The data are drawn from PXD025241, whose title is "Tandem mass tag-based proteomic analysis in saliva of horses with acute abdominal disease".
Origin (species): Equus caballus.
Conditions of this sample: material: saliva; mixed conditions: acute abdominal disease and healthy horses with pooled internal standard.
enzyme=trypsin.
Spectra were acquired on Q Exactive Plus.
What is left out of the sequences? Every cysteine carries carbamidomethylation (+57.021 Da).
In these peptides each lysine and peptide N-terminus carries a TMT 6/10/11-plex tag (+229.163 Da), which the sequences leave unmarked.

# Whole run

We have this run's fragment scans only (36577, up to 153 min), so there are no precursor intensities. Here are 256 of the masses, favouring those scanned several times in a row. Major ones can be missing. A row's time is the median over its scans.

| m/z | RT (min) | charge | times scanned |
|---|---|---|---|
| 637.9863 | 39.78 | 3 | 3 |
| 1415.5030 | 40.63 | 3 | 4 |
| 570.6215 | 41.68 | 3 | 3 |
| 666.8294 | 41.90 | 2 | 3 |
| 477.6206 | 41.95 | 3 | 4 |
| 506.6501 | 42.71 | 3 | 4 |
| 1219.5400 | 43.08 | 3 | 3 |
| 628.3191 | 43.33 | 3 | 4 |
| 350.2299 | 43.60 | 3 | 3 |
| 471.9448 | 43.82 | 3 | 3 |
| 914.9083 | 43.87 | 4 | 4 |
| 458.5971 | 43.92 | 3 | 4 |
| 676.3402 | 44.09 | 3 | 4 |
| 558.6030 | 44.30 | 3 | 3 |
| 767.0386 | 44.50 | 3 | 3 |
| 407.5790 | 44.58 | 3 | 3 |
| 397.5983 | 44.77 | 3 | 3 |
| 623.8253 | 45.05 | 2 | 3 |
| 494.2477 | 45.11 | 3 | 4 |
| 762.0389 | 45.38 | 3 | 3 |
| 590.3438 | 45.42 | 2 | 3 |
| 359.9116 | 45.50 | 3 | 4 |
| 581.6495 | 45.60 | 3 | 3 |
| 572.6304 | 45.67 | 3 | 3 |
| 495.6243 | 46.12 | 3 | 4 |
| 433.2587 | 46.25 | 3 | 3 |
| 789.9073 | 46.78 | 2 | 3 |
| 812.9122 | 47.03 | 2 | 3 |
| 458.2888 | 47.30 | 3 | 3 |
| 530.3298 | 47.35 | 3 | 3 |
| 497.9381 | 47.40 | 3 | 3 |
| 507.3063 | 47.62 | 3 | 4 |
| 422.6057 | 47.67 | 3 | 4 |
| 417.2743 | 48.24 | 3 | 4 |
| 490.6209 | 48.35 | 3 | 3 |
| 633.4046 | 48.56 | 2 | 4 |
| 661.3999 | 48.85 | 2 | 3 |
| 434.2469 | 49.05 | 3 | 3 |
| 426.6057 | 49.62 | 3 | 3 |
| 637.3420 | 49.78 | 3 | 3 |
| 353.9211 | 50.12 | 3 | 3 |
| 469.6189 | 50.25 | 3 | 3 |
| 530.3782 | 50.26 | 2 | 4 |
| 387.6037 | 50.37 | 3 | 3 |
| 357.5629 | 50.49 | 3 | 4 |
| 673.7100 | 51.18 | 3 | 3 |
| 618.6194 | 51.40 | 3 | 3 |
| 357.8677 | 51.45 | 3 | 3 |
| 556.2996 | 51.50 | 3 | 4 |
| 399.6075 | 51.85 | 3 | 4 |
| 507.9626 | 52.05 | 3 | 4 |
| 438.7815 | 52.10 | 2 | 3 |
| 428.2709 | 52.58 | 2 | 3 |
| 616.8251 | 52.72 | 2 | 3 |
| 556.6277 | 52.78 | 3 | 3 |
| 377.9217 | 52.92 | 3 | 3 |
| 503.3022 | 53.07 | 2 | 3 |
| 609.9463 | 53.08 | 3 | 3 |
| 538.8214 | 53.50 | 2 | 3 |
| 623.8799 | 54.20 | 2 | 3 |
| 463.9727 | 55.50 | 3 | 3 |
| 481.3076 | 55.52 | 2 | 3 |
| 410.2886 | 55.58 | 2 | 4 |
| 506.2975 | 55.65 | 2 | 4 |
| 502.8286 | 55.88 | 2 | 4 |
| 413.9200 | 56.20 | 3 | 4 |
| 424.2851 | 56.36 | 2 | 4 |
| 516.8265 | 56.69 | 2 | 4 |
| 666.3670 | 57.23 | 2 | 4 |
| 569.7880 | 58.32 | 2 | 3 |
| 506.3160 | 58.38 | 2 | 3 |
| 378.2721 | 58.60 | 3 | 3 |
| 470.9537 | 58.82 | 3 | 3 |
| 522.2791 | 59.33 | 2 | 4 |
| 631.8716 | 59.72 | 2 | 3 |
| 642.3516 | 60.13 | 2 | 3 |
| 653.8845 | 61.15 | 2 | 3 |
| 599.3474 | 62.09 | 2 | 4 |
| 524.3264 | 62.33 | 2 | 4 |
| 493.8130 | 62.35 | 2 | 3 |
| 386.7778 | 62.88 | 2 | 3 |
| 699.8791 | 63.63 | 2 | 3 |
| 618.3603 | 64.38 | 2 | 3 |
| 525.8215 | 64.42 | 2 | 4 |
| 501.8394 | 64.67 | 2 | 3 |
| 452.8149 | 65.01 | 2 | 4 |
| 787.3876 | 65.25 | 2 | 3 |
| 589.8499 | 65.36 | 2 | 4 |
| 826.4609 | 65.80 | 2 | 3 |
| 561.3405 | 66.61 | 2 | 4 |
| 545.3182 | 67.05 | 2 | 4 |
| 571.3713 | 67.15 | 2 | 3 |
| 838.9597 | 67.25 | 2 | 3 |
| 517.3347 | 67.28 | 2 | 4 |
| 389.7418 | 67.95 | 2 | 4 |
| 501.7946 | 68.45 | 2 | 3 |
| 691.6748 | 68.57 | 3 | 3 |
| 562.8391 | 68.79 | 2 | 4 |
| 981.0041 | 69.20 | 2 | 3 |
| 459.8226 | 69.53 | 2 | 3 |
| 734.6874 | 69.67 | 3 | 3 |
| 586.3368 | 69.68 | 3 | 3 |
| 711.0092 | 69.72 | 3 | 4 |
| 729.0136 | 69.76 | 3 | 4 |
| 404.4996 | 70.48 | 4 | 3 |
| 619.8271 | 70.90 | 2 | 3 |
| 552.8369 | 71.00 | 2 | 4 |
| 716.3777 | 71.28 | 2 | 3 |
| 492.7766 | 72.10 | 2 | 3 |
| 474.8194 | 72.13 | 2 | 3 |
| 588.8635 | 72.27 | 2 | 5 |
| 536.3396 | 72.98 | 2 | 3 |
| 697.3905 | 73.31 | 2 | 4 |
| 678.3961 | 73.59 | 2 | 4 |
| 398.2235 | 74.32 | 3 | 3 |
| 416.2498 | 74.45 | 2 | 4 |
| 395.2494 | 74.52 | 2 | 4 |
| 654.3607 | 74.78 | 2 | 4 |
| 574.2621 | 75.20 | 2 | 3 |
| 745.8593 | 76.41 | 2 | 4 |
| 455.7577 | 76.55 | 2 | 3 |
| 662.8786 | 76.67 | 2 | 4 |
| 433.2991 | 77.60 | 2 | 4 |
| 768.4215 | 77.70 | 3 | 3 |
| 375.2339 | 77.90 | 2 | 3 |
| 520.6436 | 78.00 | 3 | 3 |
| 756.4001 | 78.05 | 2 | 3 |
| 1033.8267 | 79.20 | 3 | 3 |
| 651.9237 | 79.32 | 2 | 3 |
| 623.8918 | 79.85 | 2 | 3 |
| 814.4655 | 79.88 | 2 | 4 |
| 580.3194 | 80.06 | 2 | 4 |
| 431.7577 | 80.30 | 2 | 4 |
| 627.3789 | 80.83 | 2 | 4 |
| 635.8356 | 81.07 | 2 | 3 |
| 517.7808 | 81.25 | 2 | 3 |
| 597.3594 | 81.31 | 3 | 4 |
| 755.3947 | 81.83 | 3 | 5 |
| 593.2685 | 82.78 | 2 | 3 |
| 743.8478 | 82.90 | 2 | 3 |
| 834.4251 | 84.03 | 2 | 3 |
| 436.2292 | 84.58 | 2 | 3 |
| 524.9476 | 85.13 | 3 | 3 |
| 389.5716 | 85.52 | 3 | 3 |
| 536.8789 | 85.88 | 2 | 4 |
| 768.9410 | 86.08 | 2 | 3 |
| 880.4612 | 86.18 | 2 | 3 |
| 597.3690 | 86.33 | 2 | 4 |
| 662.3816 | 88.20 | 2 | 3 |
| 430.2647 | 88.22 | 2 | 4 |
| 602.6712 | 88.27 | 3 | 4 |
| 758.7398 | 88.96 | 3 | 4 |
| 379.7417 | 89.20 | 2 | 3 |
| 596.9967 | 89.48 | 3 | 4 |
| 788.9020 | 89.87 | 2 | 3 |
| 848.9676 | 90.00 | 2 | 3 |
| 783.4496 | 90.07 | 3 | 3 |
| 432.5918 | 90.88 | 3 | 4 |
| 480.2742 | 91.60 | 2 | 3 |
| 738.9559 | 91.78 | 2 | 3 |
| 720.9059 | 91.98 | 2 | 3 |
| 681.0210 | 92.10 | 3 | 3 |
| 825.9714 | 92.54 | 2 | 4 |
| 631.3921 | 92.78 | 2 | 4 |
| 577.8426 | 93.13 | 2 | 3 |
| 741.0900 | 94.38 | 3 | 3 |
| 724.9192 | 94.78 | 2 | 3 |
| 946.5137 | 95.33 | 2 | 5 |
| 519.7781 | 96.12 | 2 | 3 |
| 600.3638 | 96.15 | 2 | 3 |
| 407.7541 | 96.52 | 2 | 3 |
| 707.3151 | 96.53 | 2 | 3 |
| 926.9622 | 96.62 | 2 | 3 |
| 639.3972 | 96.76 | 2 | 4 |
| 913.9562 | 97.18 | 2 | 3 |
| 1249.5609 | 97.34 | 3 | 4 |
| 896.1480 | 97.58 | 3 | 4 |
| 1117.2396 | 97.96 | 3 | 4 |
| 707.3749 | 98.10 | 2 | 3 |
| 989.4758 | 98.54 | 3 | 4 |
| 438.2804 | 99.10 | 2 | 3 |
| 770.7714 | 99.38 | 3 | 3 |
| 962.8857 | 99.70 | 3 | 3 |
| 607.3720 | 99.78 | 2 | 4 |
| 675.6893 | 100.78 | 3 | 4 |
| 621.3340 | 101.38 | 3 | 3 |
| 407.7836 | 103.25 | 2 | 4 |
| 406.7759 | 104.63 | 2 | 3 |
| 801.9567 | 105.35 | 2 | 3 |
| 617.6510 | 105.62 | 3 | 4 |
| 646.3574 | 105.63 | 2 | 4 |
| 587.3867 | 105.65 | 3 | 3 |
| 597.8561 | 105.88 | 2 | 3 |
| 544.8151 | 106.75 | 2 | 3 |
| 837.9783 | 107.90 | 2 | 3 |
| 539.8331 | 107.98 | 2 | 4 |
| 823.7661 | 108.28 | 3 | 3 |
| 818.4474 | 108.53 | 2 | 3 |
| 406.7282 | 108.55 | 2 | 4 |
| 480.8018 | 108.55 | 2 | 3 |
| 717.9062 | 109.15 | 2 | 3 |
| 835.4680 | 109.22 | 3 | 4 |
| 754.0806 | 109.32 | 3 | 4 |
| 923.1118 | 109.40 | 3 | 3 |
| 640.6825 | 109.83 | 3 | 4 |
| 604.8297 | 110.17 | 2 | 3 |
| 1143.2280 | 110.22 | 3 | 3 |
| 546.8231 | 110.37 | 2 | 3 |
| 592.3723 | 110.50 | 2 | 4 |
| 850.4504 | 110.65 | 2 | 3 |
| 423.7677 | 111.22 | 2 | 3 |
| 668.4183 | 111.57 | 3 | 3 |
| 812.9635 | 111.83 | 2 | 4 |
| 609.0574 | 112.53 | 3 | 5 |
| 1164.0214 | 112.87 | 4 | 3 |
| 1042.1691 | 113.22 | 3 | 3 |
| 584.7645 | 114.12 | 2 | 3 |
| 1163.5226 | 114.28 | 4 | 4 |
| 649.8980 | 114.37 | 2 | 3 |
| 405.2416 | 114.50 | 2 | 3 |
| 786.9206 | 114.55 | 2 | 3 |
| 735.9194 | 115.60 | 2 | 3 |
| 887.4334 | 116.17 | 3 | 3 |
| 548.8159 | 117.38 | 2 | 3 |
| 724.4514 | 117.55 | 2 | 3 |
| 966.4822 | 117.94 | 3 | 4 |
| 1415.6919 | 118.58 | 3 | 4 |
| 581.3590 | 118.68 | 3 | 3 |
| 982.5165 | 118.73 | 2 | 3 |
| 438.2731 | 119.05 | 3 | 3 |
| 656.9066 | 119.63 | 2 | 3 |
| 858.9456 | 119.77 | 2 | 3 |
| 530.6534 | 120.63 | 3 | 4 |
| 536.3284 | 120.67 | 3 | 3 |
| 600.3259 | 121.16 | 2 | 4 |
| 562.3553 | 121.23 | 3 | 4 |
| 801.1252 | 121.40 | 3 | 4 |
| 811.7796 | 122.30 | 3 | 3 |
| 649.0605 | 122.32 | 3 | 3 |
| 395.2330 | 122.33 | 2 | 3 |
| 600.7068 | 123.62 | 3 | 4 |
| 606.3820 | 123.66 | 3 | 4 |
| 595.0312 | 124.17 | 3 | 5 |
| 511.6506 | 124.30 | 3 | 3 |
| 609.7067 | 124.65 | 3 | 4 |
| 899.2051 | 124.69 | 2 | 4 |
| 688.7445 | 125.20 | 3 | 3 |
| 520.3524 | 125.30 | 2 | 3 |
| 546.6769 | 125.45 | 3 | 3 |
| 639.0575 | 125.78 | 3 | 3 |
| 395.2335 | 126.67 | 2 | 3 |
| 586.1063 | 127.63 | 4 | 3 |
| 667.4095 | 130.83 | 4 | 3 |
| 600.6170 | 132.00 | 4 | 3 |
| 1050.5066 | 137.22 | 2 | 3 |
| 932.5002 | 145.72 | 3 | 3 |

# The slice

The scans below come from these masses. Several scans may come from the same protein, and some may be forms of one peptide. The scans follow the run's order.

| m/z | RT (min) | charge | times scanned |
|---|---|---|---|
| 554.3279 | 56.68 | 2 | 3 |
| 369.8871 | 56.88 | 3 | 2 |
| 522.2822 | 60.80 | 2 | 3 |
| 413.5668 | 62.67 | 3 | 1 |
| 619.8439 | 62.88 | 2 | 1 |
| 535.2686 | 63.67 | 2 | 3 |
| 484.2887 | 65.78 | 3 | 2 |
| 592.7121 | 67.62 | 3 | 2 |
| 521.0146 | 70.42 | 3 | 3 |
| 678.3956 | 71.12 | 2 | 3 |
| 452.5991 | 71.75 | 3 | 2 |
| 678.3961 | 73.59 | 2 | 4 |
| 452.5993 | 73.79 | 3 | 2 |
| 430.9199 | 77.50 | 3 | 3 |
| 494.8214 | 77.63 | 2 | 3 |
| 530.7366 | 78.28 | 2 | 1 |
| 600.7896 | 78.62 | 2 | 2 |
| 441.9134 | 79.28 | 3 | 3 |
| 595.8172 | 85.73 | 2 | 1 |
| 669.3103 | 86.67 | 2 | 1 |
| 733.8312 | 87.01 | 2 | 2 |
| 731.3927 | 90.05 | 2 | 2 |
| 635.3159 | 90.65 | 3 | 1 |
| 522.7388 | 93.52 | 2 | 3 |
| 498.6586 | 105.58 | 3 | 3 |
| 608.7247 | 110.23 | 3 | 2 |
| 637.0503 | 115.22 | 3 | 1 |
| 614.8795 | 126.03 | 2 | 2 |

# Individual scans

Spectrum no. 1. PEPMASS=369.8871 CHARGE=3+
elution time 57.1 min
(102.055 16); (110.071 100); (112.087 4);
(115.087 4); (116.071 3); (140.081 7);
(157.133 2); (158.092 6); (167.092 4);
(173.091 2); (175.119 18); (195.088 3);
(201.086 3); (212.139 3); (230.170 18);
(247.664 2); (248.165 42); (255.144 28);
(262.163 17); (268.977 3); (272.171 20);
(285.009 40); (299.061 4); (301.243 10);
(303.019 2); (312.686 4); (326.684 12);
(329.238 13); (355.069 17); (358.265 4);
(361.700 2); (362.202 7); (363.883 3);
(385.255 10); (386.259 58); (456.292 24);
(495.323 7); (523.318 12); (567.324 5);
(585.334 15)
Ranked matches:
  VGHEALPR [99%]
Source protein: Ig-like domain-containing protein (H9GZV1)
Peaks accounted for: 175.119 is y1, 272.171 is y2, 385.255 is y3, 456.292 is y4, 585.334 is y5, 361.700 is y6^2, 329.238 is b1, 386.259 is b2, 523.318 is b3, 262.163 is b3^2, 326.684 is b4^2, 362.202 is b5^2, 158.092 is y1-17, 255.144 is y2-17, 567.324 is y5-18, 301.243 is a1, 358.265 is a2, 495.323 is a3, 363.883 is p-18^3, 167.092 is internal GH-28, 173.091 is internal EA-28, 195.088 is internal GH, 201.086 is internal EA, 102.055 is imm(E), 110.071 is imm(H), 112.087 is imm(R-17), 230.170 is whole tag

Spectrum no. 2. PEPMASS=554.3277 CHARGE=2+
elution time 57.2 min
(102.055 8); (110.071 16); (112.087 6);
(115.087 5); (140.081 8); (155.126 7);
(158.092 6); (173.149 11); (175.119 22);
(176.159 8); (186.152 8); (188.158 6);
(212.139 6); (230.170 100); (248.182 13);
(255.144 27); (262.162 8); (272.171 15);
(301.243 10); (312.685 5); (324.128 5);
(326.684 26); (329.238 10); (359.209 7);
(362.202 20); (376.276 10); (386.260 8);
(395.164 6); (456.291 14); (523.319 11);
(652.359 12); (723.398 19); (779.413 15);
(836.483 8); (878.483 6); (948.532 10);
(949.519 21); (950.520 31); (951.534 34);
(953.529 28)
The same neutral mass as scan 1, in a different charge state and at about the same time. The peaks in common include scan 1's b1, b2, b3, b4^2, b5^2, y1, y2 and y4.
Ranked matches:
  VGHEALPR [99%]
Source protein: Ig-like domain-containing protein (H9GZV1)
Peaks accounted for: 175.119 is y1, 272.171 is y2, 456.291 is y4, 779.413 is y7, 329.238 is b1, 386.260 is b2, 523.319 is b3, 652.359 is b4, 326.684 is b4^2, 723.398 is b5, 362.202 is b5^2, 836.483 is b6, 158.092 is y1-17, 255.144 is y2-17, 301.243 is a1, 324.128 is internal GHE, 395.164 is internal GHEA, 102.055 is imm(E), 110.071 is imm(H), 112.087 is imm(R-17), 230.170 is whole tag

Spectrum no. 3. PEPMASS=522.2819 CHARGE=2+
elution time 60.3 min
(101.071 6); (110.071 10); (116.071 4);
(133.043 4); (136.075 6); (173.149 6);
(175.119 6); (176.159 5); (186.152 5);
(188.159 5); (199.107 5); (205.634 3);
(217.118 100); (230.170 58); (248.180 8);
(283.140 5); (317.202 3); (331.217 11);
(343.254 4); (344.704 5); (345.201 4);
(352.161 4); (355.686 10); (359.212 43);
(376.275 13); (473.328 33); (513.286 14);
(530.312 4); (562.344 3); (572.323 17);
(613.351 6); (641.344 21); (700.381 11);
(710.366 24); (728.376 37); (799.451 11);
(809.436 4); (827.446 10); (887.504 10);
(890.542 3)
Ranked matches:
  EPGQSVPT [98%]
Source protein: Ig-like domain-containing protein (H9GZV1)
Peaks accounted for: 217.118 is y2, 359.212 is b1, 513.286 is b3, 641.344 is b4, 728.376 is b5, 827.446 is b6, 199.107 is y2-18, 710.366 is b5-18, 809.436 is b6-18, 331.217 is a1, 613.351 is a4, 700.381 is a5, 799.451 is a6, 283.140 is internal PGQ, 101.071 is imm(Q), 230.170 is whole tag

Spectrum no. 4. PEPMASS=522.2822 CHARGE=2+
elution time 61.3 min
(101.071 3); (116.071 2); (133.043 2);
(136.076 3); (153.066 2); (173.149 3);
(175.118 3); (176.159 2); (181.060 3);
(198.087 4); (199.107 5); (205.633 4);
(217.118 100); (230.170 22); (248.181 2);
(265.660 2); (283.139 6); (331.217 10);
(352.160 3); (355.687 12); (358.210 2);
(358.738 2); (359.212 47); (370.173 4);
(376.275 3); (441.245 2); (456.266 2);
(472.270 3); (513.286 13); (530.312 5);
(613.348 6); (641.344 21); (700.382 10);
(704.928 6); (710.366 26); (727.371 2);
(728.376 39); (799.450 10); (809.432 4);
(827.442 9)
The same precursor as scan 3. Recurring here: scan 3's b1, b3, b4, b5, b6 and y2.
Ranked matches:
  EPGQSVPT [99%]
Source protein: Ig-like domain-containing protein (H9GZV1)
Peaks accounted for: 217.118 is y2, 359.212 is b1, 456.266 is b2, 513.286 is b3, 641.344 is b4, 728.376 is b5, 827.442 is b6, 199.107 is y2-18, 710.366 is b5-18, 809.432 is b6-18, 331.217 is a1, 613.348 is a4, 700.382 is a5, 799.450 is a6, 283.139 is internal PGQ, 370.173 is internal PGQS, 101.071 is imm(Q), 230.170 is whole tag

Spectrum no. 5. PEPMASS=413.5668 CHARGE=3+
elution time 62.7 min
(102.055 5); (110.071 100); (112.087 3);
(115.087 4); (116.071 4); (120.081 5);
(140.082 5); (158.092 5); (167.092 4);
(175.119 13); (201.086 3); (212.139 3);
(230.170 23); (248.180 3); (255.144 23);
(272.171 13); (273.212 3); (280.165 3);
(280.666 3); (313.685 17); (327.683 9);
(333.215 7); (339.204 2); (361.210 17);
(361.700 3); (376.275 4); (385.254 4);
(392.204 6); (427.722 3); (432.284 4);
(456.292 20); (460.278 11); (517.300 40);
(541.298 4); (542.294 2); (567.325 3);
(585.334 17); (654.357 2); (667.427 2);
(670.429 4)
Against scan 2, the neutral mass is about 131.04 Da heavier. Recurring here: that scan's y1, y2 and y4. Moved by the same mass, divided by the ion's charge: scan 2's b1 to 460.278 (b2 here), b2 to 517.300 (b3 here), b3 to 654.357 (b4 here), b4^2 to 392.204 (b5^2 here), b5^2 to 427.722 (b6^2 here).
Ranked matches:
  MVGHEALPR [99%]
Source protein: Ig-like domain-containing protein (H9GZV1)
Peaks accounted for: 175.119 is y1, 272.171 is y2, 385.254 is y3, 456.292 is y4, 585.334 is y5, 361.700 is y6^2, 361.210 is b1, 460.278 is b2, 517.300 is b3, 654.357 is b4, 327.683 is b4^2, 392.204 is b5^2, 427.722 is b6^2, 158.092 is y1-17, 255.144 is y2-17, 567.325 is y5-18, 333.215 is a1, 432.284 is a2, 201.086 is internal EA, 102.055 is imm(E), 110.071 is imm(H), 112.087 is imm(R-17), 230.170 is whole tag

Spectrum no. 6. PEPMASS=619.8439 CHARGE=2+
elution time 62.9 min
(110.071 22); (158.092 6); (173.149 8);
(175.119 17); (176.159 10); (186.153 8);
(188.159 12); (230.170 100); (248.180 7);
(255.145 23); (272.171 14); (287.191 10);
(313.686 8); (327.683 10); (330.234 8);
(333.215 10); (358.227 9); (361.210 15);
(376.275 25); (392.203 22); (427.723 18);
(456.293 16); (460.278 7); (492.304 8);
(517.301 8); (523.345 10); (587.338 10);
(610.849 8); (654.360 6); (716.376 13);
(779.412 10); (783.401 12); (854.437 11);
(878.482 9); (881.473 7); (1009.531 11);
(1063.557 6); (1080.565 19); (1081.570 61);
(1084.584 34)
Same neutral mass as scan 5, in a different charge state and at about the same time. The peaks in common include scan 5's b3, b4, b4^2, b5^2, b6^2, y1, y2 and y4.
Ranked matches:
  MVGHEALPR [90%]
Source protein: Ig-like domain-containing protein (H9GZV1)
Peaks accounted for: 175.119 is y1, 272.171 is y2, 456.293 is y4, 779.412 is y7, 878.482 is y8, 361.210 is b1, 460.278 is b2, 517.301 is b3, 654.360 is b4, 327.683 is b4^2, 783.401 is b5, 392.203 is b5^2, 854.437 is b6, 427.723 is b6^2, 158.092 is y1-17, 255.145 is y2-17, 333.215 is a1, 110.071 is imm(H), 230.170 is whole tag

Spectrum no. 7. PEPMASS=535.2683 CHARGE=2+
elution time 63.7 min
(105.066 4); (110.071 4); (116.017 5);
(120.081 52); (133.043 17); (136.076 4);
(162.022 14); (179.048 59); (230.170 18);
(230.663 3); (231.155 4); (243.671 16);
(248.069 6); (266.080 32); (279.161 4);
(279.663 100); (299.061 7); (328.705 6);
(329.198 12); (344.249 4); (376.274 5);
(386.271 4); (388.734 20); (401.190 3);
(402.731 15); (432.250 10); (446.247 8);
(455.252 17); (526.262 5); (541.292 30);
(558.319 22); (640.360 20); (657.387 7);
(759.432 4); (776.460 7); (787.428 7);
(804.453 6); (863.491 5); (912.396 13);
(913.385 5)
Ranked matches:
  RGDVFSC [98%]
Source protein: Ig-like domain-containing protein (H9GZV1)
Peaks accounted for: 179.048 is y1, 266.080 is y2, 386.271 is b1, 558.319 is b3, 657.387 is b4, 329.198 is b4^2, 804.453 is b5, 402.731 is b5^2, 446.247 is b6^2, 248.069 is y2-18, 541.292 is b3-17, 640.360 is b4-17, 787.428 is b5-17, 776.460 is a5, 526.262 is p-18^2, 120.081 is imm(F), 133.043 is imm(C(cam)), 230.170 is whole tag

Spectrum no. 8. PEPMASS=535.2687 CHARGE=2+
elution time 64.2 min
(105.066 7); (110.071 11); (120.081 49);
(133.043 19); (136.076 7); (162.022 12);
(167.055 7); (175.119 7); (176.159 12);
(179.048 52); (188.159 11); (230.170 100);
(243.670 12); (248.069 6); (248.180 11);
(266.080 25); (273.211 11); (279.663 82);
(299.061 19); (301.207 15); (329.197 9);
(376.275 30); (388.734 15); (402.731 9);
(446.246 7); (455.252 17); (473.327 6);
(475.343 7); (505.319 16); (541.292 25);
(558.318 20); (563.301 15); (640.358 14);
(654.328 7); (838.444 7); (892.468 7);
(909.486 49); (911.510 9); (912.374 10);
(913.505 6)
The same precursor as scan 7. Shared peaks include scan 7's b3, b4^2, b5^2, b6^2, y1 and y2.
Ranked matches:
  RGDVFSC [95%]
Source protein: Ig-like domain-containing protein (H9GZV1)
Peaks accounted for: 179.048 is y1, 266.080 is y2, 558.318 is b3, 329.197 is b4^2, 402.731 is b5^2, 446.246 is b6^2, 248.069 is y2-18, 541.292 is b3-17, 640.358 is b4-17, 120.081 is imm(F), 133.043 is imm(C(cam)), 230.170 is whole tag

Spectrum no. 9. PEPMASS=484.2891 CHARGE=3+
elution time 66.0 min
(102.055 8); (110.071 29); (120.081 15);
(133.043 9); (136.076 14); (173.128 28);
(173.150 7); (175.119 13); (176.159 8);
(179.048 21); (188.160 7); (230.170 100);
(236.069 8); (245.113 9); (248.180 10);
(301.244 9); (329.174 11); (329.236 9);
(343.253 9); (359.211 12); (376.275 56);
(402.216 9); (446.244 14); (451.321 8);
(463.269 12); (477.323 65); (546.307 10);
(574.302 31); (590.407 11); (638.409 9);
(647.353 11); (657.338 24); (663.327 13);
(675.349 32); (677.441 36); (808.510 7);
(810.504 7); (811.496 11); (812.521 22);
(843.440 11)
Ranked matches:
  ESQTVSITK [99%]
Source protein: Ig-like domain-containing protein (H9GZV1)
Peaks accounted for: 376.275 is y1, 477.323 is y2, 590.407 is y3, 677.441 is y4, 359.211 is b1, 446.244 is b2, 574.302 is b3, 675.349 is b4, 657.338 is b4-18, 843.440 is b6-18, 546.307 is a3, 647.353 is a4, 102.055 is imm(E), 230.170 is whole tag

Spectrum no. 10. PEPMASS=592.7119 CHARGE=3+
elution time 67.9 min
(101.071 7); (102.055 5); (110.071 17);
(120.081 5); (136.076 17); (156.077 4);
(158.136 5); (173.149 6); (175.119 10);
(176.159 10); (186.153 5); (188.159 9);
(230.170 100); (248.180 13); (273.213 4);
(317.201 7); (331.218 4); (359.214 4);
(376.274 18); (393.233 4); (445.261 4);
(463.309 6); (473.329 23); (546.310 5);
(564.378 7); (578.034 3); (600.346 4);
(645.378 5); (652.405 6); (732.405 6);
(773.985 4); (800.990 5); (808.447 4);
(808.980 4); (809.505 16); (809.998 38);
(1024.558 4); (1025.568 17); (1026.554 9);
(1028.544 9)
Ranked matches:
  SQTVSITKPK [99%]
Source protein: Ig-like domain-containing protein (H9GZV1)
Peaks accounted for: 376.274 is y1, 473.329 is y2, 317.201 is b1, 445.261 is b2, 546.310 is b3, 645.378 is b4, 732.405 is b5, 652.405 is b8^2, 101.071 is imm(Q), 230.170 is whole tag

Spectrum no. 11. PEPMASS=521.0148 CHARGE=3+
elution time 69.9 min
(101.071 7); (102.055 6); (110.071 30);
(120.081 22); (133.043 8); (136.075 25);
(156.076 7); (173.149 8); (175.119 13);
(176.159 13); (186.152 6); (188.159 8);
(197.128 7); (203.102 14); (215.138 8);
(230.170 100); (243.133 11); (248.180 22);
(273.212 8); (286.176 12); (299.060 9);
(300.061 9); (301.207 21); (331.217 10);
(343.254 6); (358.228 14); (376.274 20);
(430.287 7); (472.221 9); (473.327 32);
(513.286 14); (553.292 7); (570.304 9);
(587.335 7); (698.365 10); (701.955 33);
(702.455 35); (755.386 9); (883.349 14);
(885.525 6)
Relative to scan 10, this peptide measures about 215.09 Da lighter. The peaks in common include that scan's y1 and y2. Shifted by that mass: that scan's b3 to 331.217 (b1 here), b4 to 430.287 (b2 here).
Ranked matches:
  TVSITKPK [60%]
Source protein: Ig-like domain-containing protein (H9GZV1), if the peptide is right
Peaks accounted for: 376.274 is y1, 473.327 is y2, 331.217 is b1, 430.287 is b2, 230.170 is whole tag

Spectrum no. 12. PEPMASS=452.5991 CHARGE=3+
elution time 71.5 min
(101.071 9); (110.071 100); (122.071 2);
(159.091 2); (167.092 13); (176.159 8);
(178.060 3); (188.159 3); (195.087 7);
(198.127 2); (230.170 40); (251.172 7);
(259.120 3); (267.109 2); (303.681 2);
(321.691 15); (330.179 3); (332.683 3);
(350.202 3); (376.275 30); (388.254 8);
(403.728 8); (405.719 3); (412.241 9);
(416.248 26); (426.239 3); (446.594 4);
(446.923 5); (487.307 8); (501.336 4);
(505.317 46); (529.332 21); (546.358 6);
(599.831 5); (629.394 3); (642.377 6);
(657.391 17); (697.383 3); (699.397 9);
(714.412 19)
Ranked matches:
  WLQGHEK [99%]
Source protein: Ig-like domain-containing protein (H9GZV1)
Peaks accounted for: 376.275 is y1, 505.317 is y2, 642.377 is y3, 321.691 is y3^2, 699.397 is y4, 350.202 is y4^2, 416.248 is b1, 529.332 is b2, 657.391 is b3, 714.412 is b4, 426.239 is b5^2, 487.307 is y2-18, 405.719 is y5-17^2, 697.383 is b4-17, 388.254 is a1, 501.336 is a2, 629.394 is a3, 446.594 is p-18^3, 446.923 is p-17^3, 167.092 is internal GH-28, 195.087 is internal GH, 267.109 is internal HE, 101.071 is imm(Q), 110.071 is imm(H), 159.091 is imm(W), 230.170 is whole tag

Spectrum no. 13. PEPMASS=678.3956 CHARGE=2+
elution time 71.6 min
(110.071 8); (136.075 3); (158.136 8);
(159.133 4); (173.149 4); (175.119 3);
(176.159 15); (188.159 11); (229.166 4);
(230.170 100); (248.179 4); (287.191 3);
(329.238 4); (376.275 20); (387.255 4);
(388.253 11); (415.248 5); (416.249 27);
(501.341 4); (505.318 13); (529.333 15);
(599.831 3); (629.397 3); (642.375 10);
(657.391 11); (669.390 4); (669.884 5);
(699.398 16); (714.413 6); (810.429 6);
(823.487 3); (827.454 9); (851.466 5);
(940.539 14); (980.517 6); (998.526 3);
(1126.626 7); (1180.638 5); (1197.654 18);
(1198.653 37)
The same neutral mass as scan 12, in a different charge state and at about the same time. Shared peaks include scan 12's b1, b2, b3, b4, y1, y2, y3 and y4.
Ranked matches:
  WLQGHEK [99%]
Source protein: Ig-like domain-containing protein (H9GZV1)
Peaks accounted for: 376.275 is y1, 505.318 is y2, 642.375 is y3, 699.398 is y4, 827.454 is y5, 940.539 is y6, 416.249 is b1, 529.333 is b2, 657.391 is b3, 714.413 is b4, 851.466 is b5, 980.517 is b6, 810.429 is y5-17, 388.253 is a1, 501.341 is a2, 629.397 is a3, 669.390 is p-18^2, 669.884 is p-17^2, 110.071 is imm(H), 230.170 is whole tag

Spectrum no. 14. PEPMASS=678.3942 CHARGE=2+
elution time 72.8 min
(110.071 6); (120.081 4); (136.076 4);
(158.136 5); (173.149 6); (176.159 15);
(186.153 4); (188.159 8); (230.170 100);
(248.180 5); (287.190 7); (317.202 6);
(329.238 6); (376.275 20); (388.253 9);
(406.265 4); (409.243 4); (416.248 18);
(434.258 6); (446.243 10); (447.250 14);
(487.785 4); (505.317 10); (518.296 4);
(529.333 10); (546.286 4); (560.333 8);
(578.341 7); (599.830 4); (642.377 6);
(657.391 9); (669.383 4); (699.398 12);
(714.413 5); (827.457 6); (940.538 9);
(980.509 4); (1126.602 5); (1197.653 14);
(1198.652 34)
The same neutral mass as scan 12, in a different charge state. The peaks in common include scan 12's b1, b2, b3, b4, y1, y2, y3 and y4.
Ranked matches:
  WLQGHEK [99%]
Source protein: Ig-like domain-containing protein (H9GZV1)
Peaks accounted for: 376.275 is y1, 505.317 is y2, 642.377 is y3, 699.398 is y4, 827.457 is y5, 940.538 is y6, 416.248 is b1, 529.333 is b2, 657.391 is b3, 714.413 is b4, 980.509 is b6, 388.253 is a1, 669.383 is p-18^2, 110.071 is imm(H), 230.170 is whole tag

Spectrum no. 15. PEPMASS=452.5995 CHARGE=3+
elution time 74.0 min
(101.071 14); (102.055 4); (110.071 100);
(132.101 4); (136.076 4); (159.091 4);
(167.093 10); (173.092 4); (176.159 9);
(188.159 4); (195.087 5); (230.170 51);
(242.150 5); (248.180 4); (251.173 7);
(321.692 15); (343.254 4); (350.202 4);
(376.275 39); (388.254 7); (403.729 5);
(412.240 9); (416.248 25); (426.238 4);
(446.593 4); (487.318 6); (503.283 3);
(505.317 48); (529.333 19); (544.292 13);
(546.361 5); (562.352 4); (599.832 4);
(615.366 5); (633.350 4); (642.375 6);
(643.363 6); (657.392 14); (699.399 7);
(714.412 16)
The same neutral mass as scan 13, in a different charge state, but 2 min later. Shared peaks include scan 13's b1, b2, b3, b4, y1, y2, y3 and y4.
Ranked matches:
  WLQGHEK [99%]
Source protein: Ig-like domain-containing protein (H9GZV1)
Peaks accounted for: 376.275 is y1, 505.317 is y2, 642.375 is y3, 321.692 is y3^2, 699.399 is y4, 350.202 is y4^2, 416.248 is b1, 529.333 is b2, 657.392 is b3, 714.412 is b4, 426.238 is b5^2, 388.254 is a1, 446.593 is p-18^3, 167.093 is internal GH-28, 195.087 is internal GH, 242.150 is internal LQ, 101.071 is imm(Q), 102.055 is imm(E), 110.071 is imm(H), 159.091 is imm(W), 230.170 is whole tag

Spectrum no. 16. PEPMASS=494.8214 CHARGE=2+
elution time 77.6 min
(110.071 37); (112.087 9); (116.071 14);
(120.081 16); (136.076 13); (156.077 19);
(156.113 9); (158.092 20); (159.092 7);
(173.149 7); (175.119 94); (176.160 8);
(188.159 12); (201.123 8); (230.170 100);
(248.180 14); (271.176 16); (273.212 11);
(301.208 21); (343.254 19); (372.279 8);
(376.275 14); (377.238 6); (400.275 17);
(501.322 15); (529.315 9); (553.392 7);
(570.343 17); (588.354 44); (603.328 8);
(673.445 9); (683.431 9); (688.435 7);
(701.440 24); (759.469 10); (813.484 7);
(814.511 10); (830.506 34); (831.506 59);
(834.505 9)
Ranked matches:
  AVTSLLR [99%]
Source protein: Ig-like domain-containing protein (H9GZV1)
Peaks accounted for: 175.119 is y1, 688.435 is y6, 301.208 is b1, 400.275 is b2, 501.322 is b3, 588.354 is b4, 701.440 is b5, 158.092 is y1-17, 271.176 is y2-17, 570.343 is b4-18, 683.431 is b5-18, 273.212 is a1, 372.279 is a2, 673.445 is a5, 201.123 is internal VT, 112.087 is imm(R-17), 230.170 is whole tag

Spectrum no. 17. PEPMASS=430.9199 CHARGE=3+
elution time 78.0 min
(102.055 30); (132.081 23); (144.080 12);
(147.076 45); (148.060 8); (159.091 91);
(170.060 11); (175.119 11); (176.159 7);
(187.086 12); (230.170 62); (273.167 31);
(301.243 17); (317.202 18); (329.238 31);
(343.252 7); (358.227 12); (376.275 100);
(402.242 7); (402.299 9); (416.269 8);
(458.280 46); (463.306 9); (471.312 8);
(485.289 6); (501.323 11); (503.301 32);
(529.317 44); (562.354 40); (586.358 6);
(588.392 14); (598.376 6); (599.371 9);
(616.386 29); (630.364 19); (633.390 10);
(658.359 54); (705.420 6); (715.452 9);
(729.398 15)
Ranked matches:
  VEAEAWK [99%]
Source protein: Ig-like domain-containing protein (H9GZV1)
Peaks accounted for: 376.275 is y1, 562.354 is y2, 633.390 is y3, 317.202 is y3^2, 329.238 is b1, 458.280 is b2, 529.317 is b3, 658.359 is b4, 729.398 is b5, 273.167 is y2-17^2, 301.243 is a1, 501.323 is a3, 630.364 is a4, 102.055 is imm(E), 159.091 is imm(W), 230.170 is whole tag

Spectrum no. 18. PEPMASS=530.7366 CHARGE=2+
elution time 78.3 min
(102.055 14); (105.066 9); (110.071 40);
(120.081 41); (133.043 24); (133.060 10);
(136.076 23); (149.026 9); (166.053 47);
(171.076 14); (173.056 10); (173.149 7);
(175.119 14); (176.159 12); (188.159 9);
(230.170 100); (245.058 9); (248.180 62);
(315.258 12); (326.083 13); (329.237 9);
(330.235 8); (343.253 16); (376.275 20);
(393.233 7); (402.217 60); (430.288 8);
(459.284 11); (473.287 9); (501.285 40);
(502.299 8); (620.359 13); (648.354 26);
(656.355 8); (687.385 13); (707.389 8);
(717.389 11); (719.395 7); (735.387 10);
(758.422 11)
Ranked matches:
  GDVFSCM(+15.99) [99%]
Source protein: Ig-like domain-containing protein (H9GZV1)
Peaks accounted for: 166.053 is y1, 326.083 is y2, 402.217 is b2, 501.285 is b3, 648.354 is b4, 735.387 is b5, 102.055 is y1-64, 473.287 is a3, 620.359 is a4, 707.389 is a5, 120.081 is imm(F), 133.043 is imm(C(cam)), 230.170 is whole tag

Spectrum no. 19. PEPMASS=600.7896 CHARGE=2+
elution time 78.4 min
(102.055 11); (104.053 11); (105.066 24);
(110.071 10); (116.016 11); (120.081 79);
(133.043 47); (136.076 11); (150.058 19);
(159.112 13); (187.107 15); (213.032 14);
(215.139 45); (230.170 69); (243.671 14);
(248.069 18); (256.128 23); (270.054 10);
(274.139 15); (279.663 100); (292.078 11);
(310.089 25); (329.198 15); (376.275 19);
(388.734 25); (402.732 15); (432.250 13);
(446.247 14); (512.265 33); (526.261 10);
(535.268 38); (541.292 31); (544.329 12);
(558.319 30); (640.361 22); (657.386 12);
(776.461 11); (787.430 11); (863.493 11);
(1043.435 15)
Against scan 8, this peptide measures about 131.04 Da heavier. The peaks in common include scan 8's b3, b4^2, b5^2 and b6^2. Shifted by that mass: scan 8's y1 to 310.089 (y2 here).
Ranked matches:
  RGDVFSCM [99%]
Source protein: Ig-like domain-containing protein (H9GZV1)
Peaks accounted for: 150.058 is y1, 310.089 is y2, 558.319 is b3, 657.386 is b4, 329.198 is b4^2, 402.732 is b5^2, 446.247 is b6^2, 526.261 is b7^2, 292.078 is y2-18, 541.292 is b3-17, 640.361 is b4-17, 787.430 is b5-17, 104.053 is imm(M), 120.081 is imm(F), 133.043 is imm(C(cam)), 230.170 is whole tag

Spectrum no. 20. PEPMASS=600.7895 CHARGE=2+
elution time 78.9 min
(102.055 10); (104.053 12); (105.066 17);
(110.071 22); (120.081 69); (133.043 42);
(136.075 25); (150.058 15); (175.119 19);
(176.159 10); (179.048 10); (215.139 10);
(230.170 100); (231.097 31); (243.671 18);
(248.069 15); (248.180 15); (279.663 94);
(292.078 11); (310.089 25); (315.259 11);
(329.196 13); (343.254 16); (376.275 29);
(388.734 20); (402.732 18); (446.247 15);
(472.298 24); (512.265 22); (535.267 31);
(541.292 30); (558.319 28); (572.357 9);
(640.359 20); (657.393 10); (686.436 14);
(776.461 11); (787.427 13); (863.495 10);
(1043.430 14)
The same precursor as scan 19. Shared peaks include that scan's b3, b4, b4^2, b5^2, b6^2, y1 and y2.
Ranked matches:
  RGDVFSCM [99%]
Source protein: Ig-like domain-containing protein (H9GZV1)
Peaks accounted for: 150.058 is y1, 310.089 is y2, 558.319 is b3, 657.393 is b4, 329.196 is b4^2, 402.732 is b5^2, 446.247 is b6^2, 292.078 is y2-18, 541.292 is b3-17, 640.359 is b4-17, 787.427 is b5-17, 104.053 is imm(M), 120.081 is imm(F), 133.043 is imm(C(cam)), 230.170 is whole tag

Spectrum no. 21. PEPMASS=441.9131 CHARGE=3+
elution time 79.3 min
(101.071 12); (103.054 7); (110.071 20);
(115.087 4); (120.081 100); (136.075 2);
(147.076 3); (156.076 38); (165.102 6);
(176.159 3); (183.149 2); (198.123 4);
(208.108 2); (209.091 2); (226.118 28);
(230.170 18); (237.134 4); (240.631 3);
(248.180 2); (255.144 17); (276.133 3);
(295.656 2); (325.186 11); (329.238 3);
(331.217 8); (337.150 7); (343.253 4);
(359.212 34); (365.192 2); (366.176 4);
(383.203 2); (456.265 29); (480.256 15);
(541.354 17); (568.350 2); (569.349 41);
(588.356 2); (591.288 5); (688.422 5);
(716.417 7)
Ranked matches:
  EPLFQPQVH [99%]
Source protein: Ig-like domain-containing protein (H9GZV1)
Peaks accounted for: 156.076 is y1, 255.144 is y2, 383.203 is y3, 480.256 is y4, 240.631 is y4^2, 359.212 is b1, 456.265 is b2, 569.349 is b3, 716.417 is b4, 237.134 is y2-18, 365.192 is y3-18, 366.176 is y3-17, 591.288 is y5-17, 331.217 is a1, 541.354 is a3, 688.422 is a4, 198.123 is internal QP-28, 226.118 is internal QP, 276.133 is internal FQ, 325.186 is internal PQV, 101.071 is imm(Q), 110.071 is imm(H), 120.081 is imm(F), 230.170 is whole tag

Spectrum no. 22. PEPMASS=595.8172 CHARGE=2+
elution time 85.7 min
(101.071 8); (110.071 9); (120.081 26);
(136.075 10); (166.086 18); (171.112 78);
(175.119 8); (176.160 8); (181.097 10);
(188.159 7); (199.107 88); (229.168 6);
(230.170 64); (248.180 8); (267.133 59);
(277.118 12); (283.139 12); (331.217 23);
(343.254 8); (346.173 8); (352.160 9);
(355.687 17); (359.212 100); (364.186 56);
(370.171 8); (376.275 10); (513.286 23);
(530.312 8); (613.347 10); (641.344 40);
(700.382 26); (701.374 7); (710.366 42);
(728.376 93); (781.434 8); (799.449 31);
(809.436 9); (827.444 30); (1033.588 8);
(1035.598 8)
Against scan 4, this peptide measures about 147.07 Da heavier. Recurring here: scan 4's b1, b3, b4, b5 and b6. Shifted by that mass: that scan's y2 to 364.186 (y3 here).
Ranked matches:
  EPGQSVPTF [99%]
Source protein: Ig-like domain-containing protein (H9GZV1)
Peaks accounted for: 166.086 is y1, 267.133 is y2, 364.186 is y3, 359.212 is b1, 513.286 is b3, 641.344 is b4, 728.376 is b5, 827.444 is b6, 346.173 is y3-18, 710.366 is b5-18, 809.436 is b6-18, 331.217 is a1, 613.347 is a4, 700.382 is a5, 799.449 is a6, 171.112 is internal PT-28, 181.097 is internal PT-18, 199.107 is internal PT, 283.139 is internal PGQ, 370.171 is internal PGQS, 101.071 is imm(Q), 120.081 is imm(F), 230.170 is whole tag

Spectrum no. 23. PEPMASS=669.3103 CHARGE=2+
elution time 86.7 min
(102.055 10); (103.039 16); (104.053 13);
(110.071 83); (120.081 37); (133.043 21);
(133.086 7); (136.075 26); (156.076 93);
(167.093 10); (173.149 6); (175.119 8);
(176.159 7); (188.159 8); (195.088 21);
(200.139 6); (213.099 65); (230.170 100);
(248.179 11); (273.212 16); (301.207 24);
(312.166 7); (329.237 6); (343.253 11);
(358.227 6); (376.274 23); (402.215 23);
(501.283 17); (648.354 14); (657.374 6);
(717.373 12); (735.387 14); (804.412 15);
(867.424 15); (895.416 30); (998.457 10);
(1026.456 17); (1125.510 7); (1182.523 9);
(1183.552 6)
Against scan 18, this peptide measures about 277.15 Da heavier. The peaks in common include scan 18's b2, b3, b4 and b5.
Ranked matches:
  GDVFSCMVGH [99%]
Source protein: Ig-like domain-containing protein (H9GZV1)
Peaks accounted for: 156.076 is y1, 213.099 is y2, 312.166 is y3, 402.215 is b2, 501.283 is b3, 648.354 is b4, 735.387 is b5, 895.416 is b6, 1026.456 is b7, 195.088 is y2-18, 717.373 is b5-18, 867.424 is a6, 998.457 is a7, 104.053 is imm(M), 110.071 is imm(H), 120.081 is imm(F), 133.043 is imm(C(cam)), 230.170 is whole tag

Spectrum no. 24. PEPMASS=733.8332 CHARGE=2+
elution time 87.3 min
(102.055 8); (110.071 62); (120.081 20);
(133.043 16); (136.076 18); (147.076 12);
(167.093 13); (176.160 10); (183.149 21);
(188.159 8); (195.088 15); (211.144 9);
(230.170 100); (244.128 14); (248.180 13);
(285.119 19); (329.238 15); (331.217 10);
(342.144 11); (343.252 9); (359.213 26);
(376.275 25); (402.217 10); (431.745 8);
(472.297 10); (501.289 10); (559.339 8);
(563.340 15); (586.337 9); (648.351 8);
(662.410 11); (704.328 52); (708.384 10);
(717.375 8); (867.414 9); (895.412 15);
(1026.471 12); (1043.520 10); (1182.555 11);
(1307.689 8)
Compared with scan 23, the neutral mass is about 129.05 Da heavier. Shared peaks include scan 23's b2, b3, b4, b6 and b7. Shifted by that mass: that scan's y1 to 285.119 (y2 here), y2 to 342.144 (y3 here).
Ranked matches:
  GDVFSCMVGHE [99%]
Source protein: Ig-like domain-containing protein (H9GZV1)
Peaks accounted for: 285.119 is y2, 342.144 is y3, 402.217 is b2, 501.289 is b3, 648.351 is b4, 895.412 is b6, 1026.471 is b7, 1182.555 is b9, 717.375 is b5-18, 102.055 is imm(E), 110.071 is imm(H), 120.081 is imm(F), 133.043 is imm(C(cam)), 230.170 is whole tag

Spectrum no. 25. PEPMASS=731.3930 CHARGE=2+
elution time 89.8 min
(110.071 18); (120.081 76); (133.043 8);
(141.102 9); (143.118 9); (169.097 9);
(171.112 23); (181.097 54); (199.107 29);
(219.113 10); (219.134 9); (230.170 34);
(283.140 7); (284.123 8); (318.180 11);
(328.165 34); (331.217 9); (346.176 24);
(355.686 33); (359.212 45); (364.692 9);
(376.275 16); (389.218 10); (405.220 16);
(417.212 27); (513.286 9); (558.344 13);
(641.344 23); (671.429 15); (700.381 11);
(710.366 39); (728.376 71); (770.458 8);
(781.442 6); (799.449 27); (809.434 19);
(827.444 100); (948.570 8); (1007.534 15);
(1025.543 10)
Relative to scan 22, the neutral mass is about 271.15 Da heavier. The peaks in common include that scan's b1, b3, b4, b5 and b6.
Ranked matches:
  EPGQSVPTFAVT [99%]
Source protein: Ig-like domain-containing protein (H9GZV1)
Peaks accounted for: 219.134 is y2, 359.212 is b1, 513.286 is b3, 641.344 is b4, 728.376 is b5, 827.444 is b6, 1025.543 is b8, 710.366 is b5-18, 809.434 is b6-18, 1007.534 is b8-18, 331.217 is a1, 700.381 is a5, 799.449 is a6, 143.118 is internal AV-28, 171.112 is internal AV, 181.097 is internal PT-18, 199.107 is internal PT, 219.113 is internal FA, 283.140 is internal PGQ, 318.180 is internal FAV, 328.165 is internal PTF-18, 346.176 is internal PTF, 417.212 is internal PTFA, 120.081 is imm(F), 230.170 is whole tag

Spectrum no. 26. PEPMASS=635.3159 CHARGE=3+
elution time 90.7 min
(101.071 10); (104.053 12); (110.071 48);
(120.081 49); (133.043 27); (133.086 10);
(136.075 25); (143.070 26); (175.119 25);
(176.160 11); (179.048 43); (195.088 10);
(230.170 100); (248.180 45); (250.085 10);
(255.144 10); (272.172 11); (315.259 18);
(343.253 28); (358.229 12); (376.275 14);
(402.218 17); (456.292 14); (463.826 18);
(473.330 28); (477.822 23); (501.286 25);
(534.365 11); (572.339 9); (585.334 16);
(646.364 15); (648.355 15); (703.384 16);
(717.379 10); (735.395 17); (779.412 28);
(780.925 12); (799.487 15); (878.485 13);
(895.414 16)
Against scan 24, the neutral mass is about 437.27 Da heavier. The peaks in common include that scan's b2, b3, b4 and b6. Moved by the same mass: scan 24's y3 to 779.412 (y7 here).
Ranked matches:
  GDVFSCMVGHEALPR [99%]
Source protein: Ig-like domain-containing protein (H9GZV1)
Peaks accounted for: 175.119 is y1, 272.172 is y2, 456.292 is y4, 585.334 is y5, 779.412 is y7, 878.485 is y8, 402.218 is b2, 501.286 is b3, 648.355 is b4, 895.414 is b6, 255.144 is y2-17, 717.379 is b5-18, 104.053 is imm(M), 110.071 is imm(H), 120.081 is imm(F), 133.043 is imm(C(cam)), 230.170 is whole tag

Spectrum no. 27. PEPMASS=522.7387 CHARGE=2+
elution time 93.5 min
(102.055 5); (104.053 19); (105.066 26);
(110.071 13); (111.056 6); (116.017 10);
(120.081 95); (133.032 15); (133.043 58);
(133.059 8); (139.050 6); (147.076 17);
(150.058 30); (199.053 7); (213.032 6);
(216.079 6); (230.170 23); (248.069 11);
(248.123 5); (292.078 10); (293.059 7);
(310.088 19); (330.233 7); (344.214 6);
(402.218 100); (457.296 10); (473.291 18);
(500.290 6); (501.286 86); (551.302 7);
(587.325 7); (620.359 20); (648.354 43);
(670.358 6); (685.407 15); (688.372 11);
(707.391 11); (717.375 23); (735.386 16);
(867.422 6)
Relative to scan 18, this peptide measures about 16.00 Da lighter. Recurring here: scan 18's b2, b3, b4 and b5. Moved by the same mass: that scan's y1 to 150.058, y2 to 310.088.
Ranked matches:
  GDVFSCM [98%]
Source protein: Ig-like domain-containing protein (H9GZV1)
Peaks accounted for: 150.058 is y1, 310.088 is y2, 402.218 is b2, 501.286 is b3, 648.354 is b4, 735.386 is b5, 292.078 is y2-18, 717.375 is b5-18, 473.291 is a3, 620.359 is a4, 707.391 is a5, 248.069 is internal SC, 104.053 is imm(M), 120.081 is imm(F), 133.043 is imm(C(cam)), 230.170 is whole tag

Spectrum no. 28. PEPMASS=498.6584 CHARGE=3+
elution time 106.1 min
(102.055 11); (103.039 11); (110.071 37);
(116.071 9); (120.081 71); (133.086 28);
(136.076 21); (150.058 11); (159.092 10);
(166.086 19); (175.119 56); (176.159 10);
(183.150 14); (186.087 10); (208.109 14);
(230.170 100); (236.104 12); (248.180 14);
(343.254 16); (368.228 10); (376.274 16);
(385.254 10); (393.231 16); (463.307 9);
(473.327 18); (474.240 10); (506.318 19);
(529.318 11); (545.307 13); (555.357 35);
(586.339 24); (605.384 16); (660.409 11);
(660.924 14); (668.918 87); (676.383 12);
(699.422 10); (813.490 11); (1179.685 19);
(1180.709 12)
Ranked matches:
  YLVFKPLR [98%]
Source protein: Ig-like domain-containing protein (H9GZV1)
Peaks accounted for: 175.119 is y1, 385.254 is y3, 393.231 is b1, 506.318 is b2, 605.384 is b3, 555.357 is b5^2, 368.228 is y3-17, 120.081 is imm(F), 136.076 is imm(Y), 230.170 is whole tag

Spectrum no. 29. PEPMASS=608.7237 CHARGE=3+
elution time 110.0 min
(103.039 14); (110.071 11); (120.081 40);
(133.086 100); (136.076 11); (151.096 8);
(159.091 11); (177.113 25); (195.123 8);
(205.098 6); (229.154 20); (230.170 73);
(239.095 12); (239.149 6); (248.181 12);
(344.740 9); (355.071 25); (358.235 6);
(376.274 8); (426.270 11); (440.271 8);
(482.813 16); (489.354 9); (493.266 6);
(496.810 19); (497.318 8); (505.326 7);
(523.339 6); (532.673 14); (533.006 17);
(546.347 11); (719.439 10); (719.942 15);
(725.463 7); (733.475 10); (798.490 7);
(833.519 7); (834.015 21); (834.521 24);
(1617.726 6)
Ranked matches:
  EKYLVFKPL [50%]
Source protein: Ig-like domain-containing protein (H9GZV1), if the peptide is right
Peaks accounted for: 229.154 is y2, 733.475 is y4, 440.271 is b3^2, 496.810 is b4^2, 546.347 is b5^2, 120.081 is imm(F), 136.076 is imm(Y), 230.170 is whole tag

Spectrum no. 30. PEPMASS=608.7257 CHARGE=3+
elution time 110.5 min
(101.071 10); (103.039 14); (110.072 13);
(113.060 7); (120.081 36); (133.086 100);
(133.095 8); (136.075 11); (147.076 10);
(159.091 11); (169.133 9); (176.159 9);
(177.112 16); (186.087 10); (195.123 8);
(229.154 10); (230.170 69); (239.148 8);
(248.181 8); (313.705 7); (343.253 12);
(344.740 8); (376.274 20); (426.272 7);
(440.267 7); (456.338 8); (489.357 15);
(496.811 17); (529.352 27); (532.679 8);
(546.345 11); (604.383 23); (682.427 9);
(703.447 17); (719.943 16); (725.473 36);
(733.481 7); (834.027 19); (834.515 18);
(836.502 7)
Ranked matches:
  EKYLVFKPL [45%]
Source protein: Ig-like domain-containing protein (H9GZV1), if the peptide is right
Peaks accounted for: 229.154 is y2, 733.481 is y4, 440.267 is b3^2, 496.811 is b4^2, 546.345 is b5^2, 120.081 is imm(F), 136.075 is imm(Y), 230.170 is whole tag

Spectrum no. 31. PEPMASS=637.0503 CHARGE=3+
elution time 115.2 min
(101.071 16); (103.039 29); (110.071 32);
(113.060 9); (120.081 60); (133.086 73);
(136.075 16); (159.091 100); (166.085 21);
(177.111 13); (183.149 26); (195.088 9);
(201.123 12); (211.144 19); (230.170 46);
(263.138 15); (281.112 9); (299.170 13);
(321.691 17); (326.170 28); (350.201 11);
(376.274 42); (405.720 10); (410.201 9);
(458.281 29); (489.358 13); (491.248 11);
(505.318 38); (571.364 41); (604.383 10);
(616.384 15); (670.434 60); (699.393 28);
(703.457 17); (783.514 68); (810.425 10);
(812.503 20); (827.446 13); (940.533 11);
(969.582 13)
Compared with scan 15, this peptide measures about 553.35 Da heavier. The peaks in common include that scan's y1, y2, y3^2, y4 and y4^2. Moved by the same mass: that scan's b1 to 969.582 (b6 here).
Ranked matches:
  EVLVLWLQGHEK [99%]
Source protein: Ig-like domain-containing protein (H9GZV1)
Peaks accounted for: 376.274 is y1, 505.318 is y2, 321.691 is y3^2, 699.393 is y4, 350.201 is y4^2, 827.446 is y5, 940.533 is y6, 458.281 is b2, 571.364 is b3, 670.434 is b4, 783.514 is b5, 969.582 is b6, 810.425 is y5-17, 405.720 is y5-17^2, 195.088 is internal GH, 299.170 is internal LQG, 101.071 is imm(Q), 110.071 is imm(H), 159.091 is imm(W), 230.170 is whole tag

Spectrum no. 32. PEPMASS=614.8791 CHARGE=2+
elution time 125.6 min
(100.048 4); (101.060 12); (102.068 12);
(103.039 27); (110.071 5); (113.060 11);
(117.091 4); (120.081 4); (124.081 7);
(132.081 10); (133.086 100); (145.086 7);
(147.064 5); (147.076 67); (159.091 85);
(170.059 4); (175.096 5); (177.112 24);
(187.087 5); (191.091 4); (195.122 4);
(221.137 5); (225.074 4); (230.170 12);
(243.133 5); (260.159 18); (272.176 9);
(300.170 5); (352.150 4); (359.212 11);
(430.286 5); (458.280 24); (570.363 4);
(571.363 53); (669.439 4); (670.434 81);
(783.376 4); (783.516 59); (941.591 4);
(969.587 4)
Compared with scan 31, the neutral mass is about 680.39 Da lighter. Recurring here: that scan's b2, b3, b4, b5 and b6.
Ranked matches:
  EVLVLWLQ [99%]
Source protein: Ig-like domain-containing protein (H9GZV1)
Peaks accounted for: 147.076 is y1, 260.159 is y2, 359.212 is b1, 458.280 is b2, 571.363 is b3, 670.434 is b4, 783.516 is b5, 969.587 is b6, 243.133 is y2-17, 430.286 is a2, 272.176 is internal LW-28, 300.170 is internal LW, 159.091 is imm(W), 230.170 is whole tag

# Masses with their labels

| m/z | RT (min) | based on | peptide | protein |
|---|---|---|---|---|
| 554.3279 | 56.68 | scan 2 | VGHEALPR | Ig-like domain-containing protein (H9GZV1) |
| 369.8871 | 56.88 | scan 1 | VGHEALPR | Ig-like domain-containing protein (H9GZV1) |
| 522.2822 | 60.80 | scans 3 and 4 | EPGQSVPT | Ig-like domain-containing protein (H9GZV1) |
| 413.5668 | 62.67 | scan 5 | MVGHEALPR | Ig-like domain-containing protein (H9GZV1) |
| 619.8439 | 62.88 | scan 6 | MVGHEALPR | Ig-like domain-containing protein (H9GZV1) |
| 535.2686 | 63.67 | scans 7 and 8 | RGDVFSC | Ig-like domain-containing protein (H9GZV1) |
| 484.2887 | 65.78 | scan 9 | ESQTVSITK | Ig-like domain-containing protein (H9GZV1) |
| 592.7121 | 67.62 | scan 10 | SQTVSITKPK | Ig-like domain-containing protein (H9GZV1) |
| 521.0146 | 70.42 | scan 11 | TVSITKPK (uncertain) | Ig-like domain-containing protein (H9GZV1), if the peptide is right |
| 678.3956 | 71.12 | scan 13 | WLQGHEK | Ig-like domain-containing protein (H9GZV1) |
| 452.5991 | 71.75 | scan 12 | WLQGHEK | Ig-like domain-containing protein (H9GZV1) |
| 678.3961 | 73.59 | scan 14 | WLQGHEK | Ig-like domain-containing protein (H9GZV1) |
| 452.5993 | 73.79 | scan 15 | WLQGHEK | Ig-like domain-containing protein (H9GZV1) |
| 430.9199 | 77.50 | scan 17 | VEAEAWK | Ig-like domain-containing protein (H9GZV1) |
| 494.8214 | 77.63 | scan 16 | AVTSLLR | Ig-like domain-containing protein (H9GZV1) |
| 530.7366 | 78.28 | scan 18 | GDVFSCM(+15.99) | Ig-like domain-containing protein (H9GZV1) |
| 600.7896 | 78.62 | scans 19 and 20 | RGDVFSCM | Ig-like domain-containing protein (H9GZV1) |
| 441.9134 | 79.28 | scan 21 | EPLFQPQVH | Ig-like domain-containing protein (H9GZV1) |
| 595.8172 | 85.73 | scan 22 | EPGQSVPTF | Ig-like domain-containing protein (H9GZV1) |
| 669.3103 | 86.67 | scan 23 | GDVFSCMVGH | Ig-like domain-containing protein (H9GZV1) |
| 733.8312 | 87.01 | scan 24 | GDVFSCMVGHE | Ig-like domain-containing protein (H9GZV1) |
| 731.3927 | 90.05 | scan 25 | EPGQSVPTFAVT | Ig-like domain-containing protein (H9GZV1) |
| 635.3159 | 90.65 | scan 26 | GDVFSCMVGHEALPR | Ig-like domain-containing protein (H9GZV1) |
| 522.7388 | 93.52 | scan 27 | GDVFSCM | Ig-like domain-containing protein (H9GZV1) |
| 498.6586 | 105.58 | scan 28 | YLVFKPLR | Ig-like domain-containing protein (H9GZV1) |
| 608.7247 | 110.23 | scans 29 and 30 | EKYLVFKPL (only a guess) | Ig-like domain-containing protein (H9GZV1), if the peptide is right |
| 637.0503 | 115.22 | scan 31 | EVLVLWLQGHEK | Ig-like domain-containing protein (H9GZV1) |
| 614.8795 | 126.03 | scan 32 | EVLVLWLQ | Ig-like domain-containing protein (H9GZV1) |

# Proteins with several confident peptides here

- Scans 1, 2, 3, 4, 5, 6, 7, 8, 9, 10, 12, 13, 14, 15, 16, 17, 18, 19, 20, 21, 22, 23, 24, 25, 26, 27, 28, 31 and 32: 20 peptides of Ig-like domain-containing protein (H9GZV1). These scans cover residues 221-240, 268-279 and 285-331 of its 362 residues. Scans 11, 29 and 30 may belong here too.